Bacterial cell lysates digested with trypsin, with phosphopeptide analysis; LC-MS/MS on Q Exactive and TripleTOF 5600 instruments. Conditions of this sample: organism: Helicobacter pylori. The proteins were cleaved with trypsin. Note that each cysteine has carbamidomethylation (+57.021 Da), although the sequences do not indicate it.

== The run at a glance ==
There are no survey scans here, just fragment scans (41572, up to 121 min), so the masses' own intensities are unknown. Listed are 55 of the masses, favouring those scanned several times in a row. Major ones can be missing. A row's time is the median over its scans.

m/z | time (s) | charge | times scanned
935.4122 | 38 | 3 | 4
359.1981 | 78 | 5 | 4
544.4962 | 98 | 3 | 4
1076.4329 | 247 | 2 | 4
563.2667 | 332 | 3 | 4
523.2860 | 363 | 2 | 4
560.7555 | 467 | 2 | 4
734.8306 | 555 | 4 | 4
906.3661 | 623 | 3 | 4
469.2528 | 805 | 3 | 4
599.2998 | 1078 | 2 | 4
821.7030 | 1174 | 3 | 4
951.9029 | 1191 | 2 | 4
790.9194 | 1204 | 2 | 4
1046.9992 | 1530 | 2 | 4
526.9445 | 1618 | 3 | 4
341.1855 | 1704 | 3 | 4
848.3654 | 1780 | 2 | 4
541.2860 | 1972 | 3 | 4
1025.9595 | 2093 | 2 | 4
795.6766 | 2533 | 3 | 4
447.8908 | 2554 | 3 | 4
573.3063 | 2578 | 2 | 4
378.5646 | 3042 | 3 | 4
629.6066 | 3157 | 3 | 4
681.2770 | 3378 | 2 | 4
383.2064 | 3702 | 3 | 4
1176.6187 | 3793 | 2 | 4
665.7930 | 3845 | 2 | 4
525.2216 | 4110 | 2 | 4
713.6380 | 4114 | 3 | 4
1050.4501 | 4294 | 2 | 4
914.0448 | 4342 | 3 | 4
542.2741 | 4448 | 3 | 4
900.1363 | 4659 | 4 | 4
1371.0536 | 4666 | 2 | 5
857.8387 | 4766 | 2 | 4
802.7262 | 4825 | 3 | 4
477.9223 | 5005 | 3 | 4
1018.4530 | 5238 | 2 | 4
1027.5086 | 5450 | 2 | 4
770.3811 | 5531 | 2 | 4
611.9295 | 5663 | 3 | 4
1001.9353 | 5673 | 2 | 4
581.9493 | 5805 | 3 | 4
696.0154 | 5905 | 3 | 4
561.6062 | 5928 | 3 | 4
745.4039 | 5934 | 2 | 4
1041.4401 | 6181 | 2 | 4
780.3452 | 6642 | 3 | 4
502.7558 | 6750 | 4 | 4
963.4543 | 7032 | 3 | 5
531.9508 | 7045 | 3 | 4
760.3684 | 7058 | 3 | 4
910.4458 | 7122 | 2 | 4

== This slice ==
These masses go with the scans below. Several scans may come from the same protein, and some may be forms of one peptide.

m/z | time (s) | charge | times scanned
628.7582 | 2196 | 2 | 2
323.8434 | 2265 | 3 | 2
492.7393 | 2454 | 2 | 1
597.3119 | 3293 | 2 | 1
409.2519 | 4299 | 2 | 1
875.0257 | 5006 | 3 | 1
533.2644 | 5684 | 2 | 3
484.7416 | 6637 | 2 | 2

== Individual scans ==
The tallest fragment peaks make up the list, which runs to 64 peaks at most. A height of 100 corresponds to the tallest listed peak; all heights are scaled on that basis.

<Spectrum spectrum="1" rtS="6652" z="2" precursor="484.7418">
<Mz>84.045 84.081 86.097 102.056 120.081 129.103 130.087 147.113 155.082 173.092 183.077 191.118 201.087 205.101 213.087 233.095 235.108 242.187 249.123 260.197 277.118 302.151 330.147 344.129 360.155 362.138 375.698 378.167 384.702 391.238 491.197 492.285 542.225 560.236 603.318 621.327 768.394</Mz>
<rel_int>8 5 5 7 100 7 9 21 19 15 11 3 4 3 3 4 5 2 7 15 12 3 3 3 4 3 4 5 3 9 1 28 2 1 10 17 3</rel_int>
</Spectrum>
Potential peptides:
#1 EAFETMLK (confidence 99%)
Peaks accounted for:
84.05 immonium E-H2O
84.08 immonium K-NH3
86.10 immonium L/I
102.06 a1
120.08 immonium F
129.10 y1-H2O
130.09 y1-NH3
147.11 y1
173.09 a2
183.08 b2-H2O
201.09 b2
205.10 internal-TM-CO
233.10 internal-TM
242.19 y2-H2O
249.12 internal-FE-CO
260.20 y2
277.12 internal-FE
330.15 b3-H2O
344.13 internal-ETM-H2O
360.16 internal-FET-H2O
362.14 internal-ETM
375.70 y6-H2O^2+
378.17 internal-FET
384.70 y6^2+
391.24 y3
492.29 y4
560.24 b5-H2O
603.32 y5-H2O
621.33 y5
768.39 y6

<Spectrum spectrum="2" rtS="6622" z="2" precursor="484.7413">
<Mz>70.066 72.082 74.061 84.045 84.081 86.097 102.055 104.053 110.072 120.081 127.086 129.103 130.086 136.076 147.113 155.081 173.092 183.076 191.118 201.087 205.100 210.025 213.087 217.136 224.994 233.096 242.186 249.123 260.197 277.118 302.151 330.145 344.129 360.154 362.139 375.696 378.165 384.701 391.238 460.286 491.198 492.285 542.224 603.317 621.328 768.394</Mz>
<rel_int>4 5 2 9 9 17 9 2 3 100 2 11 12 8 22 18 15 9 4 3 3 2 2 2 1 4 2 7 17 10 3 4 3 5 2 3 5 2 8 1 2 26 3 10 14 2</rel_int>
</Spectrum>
The same precursor as scan 1. The peaks in common include that scan's b2, y1, y2, y3, y4, y5, y6 and y6^2+.
Potential peptides:
#1 EAFETMLK (confidence 99%)
Peaks accounted for:
74.06 immonium T
84.05 immonium E-H2O
84.08 immonium K-NH3
86.10 immonium L/I
102.06 a1
104.05 immonium M
120.08 immonium F
129.10 y1-H2O
130.09 y1-NH3
147.11 y1
173.09 a2
183.08 b2-H2O
201.09 b2
205.10 internal-TM-CO
233.10 internal-TM
242.19 y2-H2O
249.12 internal-FE-CO
260.20 y2
277.12 internal-FE
330.15 b3-H2O
344.13 internal-ETM-H2O
360.15 internal-FET-H2O
362.14 internal-ETM
375.70 y6-H2O^2+
378.17 internal-FET
384.70 y6^2+
391.24 y3
492.29 y4
603.32 y5-H2O
621.33 y5
768.39 y6

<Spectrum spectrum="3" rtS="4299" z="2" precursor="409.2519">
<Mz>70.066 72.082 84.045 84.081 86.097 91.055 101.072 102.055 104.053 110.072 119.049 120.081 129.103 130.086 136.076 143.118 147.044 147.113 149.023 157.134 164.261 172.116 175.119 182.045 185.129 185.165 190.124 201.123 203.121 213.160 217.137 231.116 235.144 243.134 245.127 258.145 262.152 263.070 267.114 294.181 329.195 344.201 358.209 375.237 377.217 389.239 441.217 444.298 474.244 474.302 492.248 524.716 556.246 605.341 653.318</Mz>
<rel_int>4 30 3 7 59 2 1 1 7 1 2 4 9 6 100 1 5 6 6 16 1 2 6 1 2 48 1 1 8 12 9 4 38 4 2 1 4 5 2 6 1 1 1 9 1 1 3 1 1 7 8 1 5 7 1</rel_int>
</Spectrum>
Potential peptides:
#1 LVMVISR (confidence 98%)
Peaks accounted for:
72.08 immonium V
86.10 immonium L/I
104.05 immonium M
175.12 y1
185.17 a2
201.12 internal-IS
203.12 internal-VM-CO
213.16 b2
231.12 internal-VM
245.13 y2-NH3
262.15 y2
344.20 b3
358.21 y3-NH3
375.24 y3
474.30 y4
605.34 y5

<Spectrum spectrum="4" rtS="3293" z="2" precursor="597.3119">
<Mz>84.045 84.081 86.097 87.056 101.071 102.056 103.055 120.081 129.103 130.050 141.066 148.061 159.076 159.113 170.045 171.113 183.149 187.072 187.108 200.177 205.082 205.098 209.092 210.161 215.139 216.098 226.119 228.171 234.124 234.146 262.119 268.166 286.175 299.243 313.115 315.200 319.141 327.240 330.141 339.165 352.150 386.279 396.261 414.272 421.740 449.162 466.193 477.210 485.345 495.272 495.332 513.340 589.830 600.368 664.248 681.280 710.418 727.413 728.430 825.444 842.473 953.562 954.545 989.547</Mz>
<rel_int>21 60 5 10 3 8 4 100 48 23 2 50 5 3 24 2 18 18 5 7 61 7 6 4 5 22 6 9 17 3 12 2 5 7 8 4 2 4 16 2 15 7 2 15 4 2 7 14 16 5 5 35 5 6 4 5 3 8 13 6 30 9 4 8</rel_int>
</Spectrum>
Potential peptides:
#1 KVSVVSQNFGE (confidence 99%)
Peaks accounted for:
84.05 immonium E-H2O
84.08 immonium K-NH3
87.06 immonium N
101.07 immonium Q
102.06 immonium E
120.08 immonium F
130.05 y1-H2O
148.06 y1
159.11 internal-VS-CO
187.07 y2-H2O
187.11 internal-VS
200.18 a2
205.08 y2
205.10 internal-FG
210.16 b2-H2O
216.10 internal-SQ
228.17 b2
234.12 internal-NF-CO
262.12 internal-NF
268.17 internal-VSV-H2O
286.18 internal-VSV
315.20 b3
319.14 internal-NFG
330.14 internal-SQN
352.15 y3
386.28 a4
396.26 b4-H2O
414.27 b4
421.74 b8^2+
449.16 y4-NH3
466.19 y4
477.21 internal-SQNF
485.35 a5
495.27 b9^2+
495.33 b5-H2O
513.34 b5
600.37 b6
681.28 y6
710.42 b7-H2O
728.43 b7
825.44 b8-NH3
842.47 b8
989.55 b9

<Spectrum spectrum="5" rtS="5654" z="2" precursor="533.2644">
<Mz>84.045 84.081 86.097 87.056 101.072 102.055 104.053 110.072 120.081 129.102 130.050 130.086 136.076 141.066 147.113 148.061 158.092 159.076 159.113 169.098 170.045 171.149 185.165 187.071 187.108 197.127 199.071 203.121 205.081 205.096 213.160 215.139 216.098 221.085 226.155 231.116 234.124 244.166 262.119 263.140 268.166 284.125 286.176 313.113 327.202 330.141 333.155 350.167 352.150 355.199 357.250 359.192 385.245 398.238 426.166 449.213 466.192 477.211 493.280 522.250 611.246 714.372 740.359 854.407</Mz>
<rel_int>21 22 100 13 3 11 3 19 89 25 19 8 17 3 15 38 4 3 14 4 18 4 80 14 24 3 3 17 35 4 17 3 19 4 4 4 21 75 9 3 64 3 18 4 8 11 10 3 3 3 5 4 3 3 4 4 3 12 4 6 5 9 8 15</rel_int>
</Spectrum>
Compared with scan 4, this peptide measures about 128.10 Da lighter. Shared peaks include scan 4's y1, y2, y3 and y4. Moved by the same mass: scan 4's b3 to 187.11 (b2 here), b4 to 286.18 (b3 here), b5 to 385.25 (b4 here), b8 to 714.37 (b7 here).
Potential peptides:
#1 VSVVSQNFGE (confidence 99%)
Peaks accounted for:
84.05 immonium E-H2O
87.06 immonium N
101.07 immonium Q
102.06 immonium E
120.08 immonium F
130.05 y1-H2O
148.06 y1
159.11 a2
169.10 b2-H2O
187.07 y2-H2O
187.11 b2
205.08 y2
268.17 b3-H2O
286.18 b3
330.14 internal-SQN
352.15 y3
357.25 a4
385.25 b4
466.19 y4
477.21 internal-SQNF
714.37 b7
Another precursor seems to contribute: LVNAFYDPK, charge 2, m/z 533.78; its peaks: y1 147.11, b2 213.16, y2 244.17, b3 327.20, y3 359.19, b4 398.24, y6 740.36, y7 854.41

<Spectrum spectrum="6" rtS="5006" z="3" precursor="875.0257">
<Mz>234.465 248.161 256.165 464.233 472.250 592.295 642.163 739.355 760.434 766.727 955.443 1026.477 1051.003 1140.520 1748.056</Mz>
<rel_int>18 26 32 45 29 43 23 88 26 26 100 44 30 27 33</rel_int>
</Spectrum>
Potential peptides:
#1 EMEQENNYQDTTNASEFGATDTK (confidence 90%)
Peaks accounted for:
248.16 y2
464.23 y4
592.30 y6
955.44 y9
1026.48 y10
1140.52 y11

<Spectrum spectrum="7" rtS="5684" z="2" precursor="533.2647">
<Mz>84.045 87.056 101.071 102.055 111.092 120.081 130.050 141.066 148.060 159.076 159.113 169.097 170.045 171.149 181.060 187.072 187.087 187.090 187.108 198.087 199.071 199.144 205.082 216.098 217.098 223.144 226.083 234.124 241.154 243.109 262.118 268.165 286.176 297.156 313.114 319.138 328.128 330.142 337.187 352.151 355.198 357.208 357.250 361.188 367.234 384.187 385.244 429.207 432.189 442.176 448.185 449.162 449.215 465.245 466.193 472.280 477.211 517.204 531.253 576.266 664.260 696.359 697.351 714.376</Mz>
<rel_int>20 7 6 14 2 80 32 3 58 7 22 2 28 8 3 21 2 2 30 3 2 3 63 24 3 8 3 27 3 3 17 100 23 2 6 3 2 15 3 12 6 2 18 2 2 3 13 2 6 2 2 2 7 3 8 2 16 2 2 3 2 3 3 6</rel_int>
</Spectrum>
The same precursor as scan 5. The peaks in common include that scan's b2, b3, b4, b7, y1, y2, y3 and y4.
Potential peptides:
#1 VSVVSQNFGE (confidence 99%)
Peaks accounted for:
84.05 immonium E-H2O
87.06 immonium N
101.07 immonium Q
102.06 immonium E
120.08 immonium F
130.05 y1-H2O
148.06 y1
159.11 a2
169.10 b2-H2O
171.15 internal-VV-CO
187.07 y2-H2O
187.11 b2
198.09 internal-SQ-H2O
199.14 internal-VV
205.08 y2
216.10 internal-SQ
234.12 internal-NF-CO
243.11 internal-QN
262.12 internal-NF
268.17 b3-H2O
286.18 b3
319.14 internal-NFG
330.14 internal-SQN
352.15 y3
357.25 a4
367.23 b4-H2O
385.24 b4
429.21 internal-VSQN
448.19 y4-H2O
449.16 y4-NH3
466.19 y4
472.28 b5
477.21 internal-SQNF
664.26 y6-NH3
697.35 b7-NH3
714.38 b7

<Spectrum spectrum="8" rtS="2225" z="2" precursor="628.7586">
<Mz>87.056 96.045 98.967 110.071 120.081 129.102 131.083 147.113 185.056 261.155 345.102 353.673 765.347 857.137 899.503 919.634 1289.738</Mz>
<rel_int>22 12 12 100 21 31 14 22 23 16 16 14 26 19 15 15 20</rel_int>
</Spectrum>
Potential peptides:
#1 DDNFDEM(+15.99)INK (confidence 90%)
Peaks accounted for:
87.06 immonium N
120.08 immonium F
129.10 y1-H2O
147.11 y1
261.16 y2
345.10 b3
765.35 y6

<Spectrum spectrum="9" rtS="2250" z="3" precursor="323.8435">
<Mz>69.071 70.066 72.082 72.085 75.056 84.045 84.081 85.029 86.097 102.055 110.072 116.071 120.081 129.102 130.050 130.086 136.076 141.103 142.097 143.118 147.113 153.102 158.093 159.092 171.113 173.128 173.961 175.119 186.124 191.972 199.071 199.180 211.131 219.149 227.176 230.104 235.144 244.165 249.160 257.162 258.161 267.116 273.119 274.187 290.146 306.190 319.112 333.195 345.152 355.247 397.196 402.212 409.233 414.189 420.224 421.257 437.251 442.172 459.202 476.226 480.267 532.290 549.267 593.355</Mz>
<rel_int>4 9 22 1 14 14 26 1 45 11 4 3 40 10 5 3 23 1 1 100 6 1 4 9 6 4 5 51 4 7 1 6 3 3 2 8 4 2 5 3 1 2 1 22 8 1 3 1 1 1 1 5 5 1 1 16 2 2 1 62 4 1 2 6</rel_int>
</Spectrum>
Potential peptides:
#1 KFGSEFVR (confidence 99%)
Peaks accounted for:
72.08 immonium V
84.05 immonium E-H2O
84.08 immonium K-NH3
102.06 immonium E
120.08 immonium F
158.09 y1-NH3
175.12 y1
211.13 y3^2+
257.16 y2-NH3
258.16 b2-H2O
274.19 y2
333.20 b3
402.21 b4-H2O
420.22 b4
421.26 y3
532.29 y4-H2O
549.27 b5

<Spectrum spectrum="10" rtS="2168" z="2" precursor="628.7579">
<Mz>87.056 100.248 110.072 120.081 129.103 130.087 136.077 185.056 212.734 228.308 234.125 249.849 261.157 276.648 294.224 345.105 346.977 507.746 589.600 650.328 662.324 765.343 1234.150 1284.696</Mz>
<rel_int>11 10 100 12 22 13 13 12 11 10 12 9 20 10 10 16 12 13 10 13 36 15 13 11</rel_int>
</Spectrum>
Same precursor as scan 8. Shared peaks include scan 8's b3, y2 and y6.
Potential peptides:
#1 DDNFDEM(+15.99)INK (confidence 90%)
Peaks accounted for:
87.06 immonium N
120.08 immonium F
129.10 y1-H2O
130.09 y1-NH3
261.16 y2
345.11 b3
650.33 y5
765.34 y6

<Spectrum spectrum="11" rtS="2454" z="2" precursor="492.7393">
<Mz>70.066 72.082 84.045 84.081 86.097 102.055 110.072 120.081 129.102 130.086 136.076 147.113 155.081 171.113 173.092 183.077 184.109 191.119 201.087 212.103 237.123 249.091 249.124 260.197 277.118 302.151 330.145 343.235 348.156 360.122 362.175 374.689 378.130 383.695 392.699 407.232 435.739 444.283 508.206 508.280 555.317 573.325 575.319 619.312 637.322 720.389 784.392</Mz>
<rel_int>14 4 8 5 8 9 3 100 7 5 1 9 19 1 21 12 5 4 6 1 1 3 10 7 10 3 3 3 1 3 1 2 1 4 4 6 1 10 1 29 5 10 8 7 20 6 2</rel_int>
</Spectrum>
Compared with scan 1, the neutral mass is about 16.00 Da heavier. The peaks in common include scan 1's b2, y1 and y2. Moved by the same mass, divided by the ion's charge: that scan's y3 to 407.23, y4 to 508.28, y5 to 637.32, y6 to 784.39, y6^2+ to 392.70.
Potential peptides:
#1 EAFETM(+15.99)LK (confidence 99%)
Peaks accounted for:
84.05 immonium E-H2O
84.08 immonium K-NH3
86.10 immonium L/I
102.06 a1
120.08 immonium F
129.10 y1-H2O
130.09 y1-NH3
147.11 y1
173.09 a2
183.08 b2-H2O
201.09 b2
249.09 internal-TM(+15.99)
249.12 internal-FE-CO
260.20 y2
277.12 internal-FE
330.15 b3-H2O
343.24 y3-CH4SO
348.16 b3
360.12 internal-ETM(+15.99)-H2O
362.18 internal-TM(+15.99)L
378.13 internal-ETM(+15.99)
383.70 y6-H2O^2+
392.70 y6^2+
407.23 y3
444.28 y4-CH4SO
508.28 y4
573.33 y5-CH4SO
619.31 y5-H2O
637.32 y5
720.39 y6-CH4SO
784.39 y6

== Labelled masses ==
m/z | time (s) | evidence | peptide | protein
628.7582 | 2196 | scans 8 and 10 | DDNFDEM(+15.99)INK | cagN
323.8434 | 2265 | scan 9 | KFGSEFVR | rpmA
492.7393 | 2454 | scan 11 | EAFETM(+15.99)LK | Sodium/proline symporter (A0AB36S4X4)
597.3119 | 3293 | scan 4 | KVSVVSQNFGE | rpmA
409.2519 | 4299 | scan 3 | LVMVISR | Sodium/proline symporter (A0AB36S4X4)
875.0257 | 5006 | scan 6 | EMEQENNYQDTTNASEFGATDTK | cagN
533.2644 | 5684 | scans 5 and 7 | VSVVSQNFGE | rpmA
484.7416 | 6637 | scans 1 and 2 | EAFETMLK | Sodium/proline symporter (A0AB36S4X4)

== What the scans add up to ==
- Scans 1, 2, 3 and 11: 2 peptides of Sodium/proline symporter (BB468_00630, A0AB36S4X4). These scans cover residues 369-375 and 482-489 of its 496 residues.
- Scans 4, 5, 7 and 9: 3 peptides of Large ribosomal subunit protein bL27 (rpmA, P56050). These scans cover residues 25-32 and 78-88 of its 88 residues.
- Scans 6, 8 and 10: 2 peptides of Cytotoxin-associated protein N (cagN, A0A2L0VZM6). These scans cover residues 136-145 and 249-271 of its 306 residues.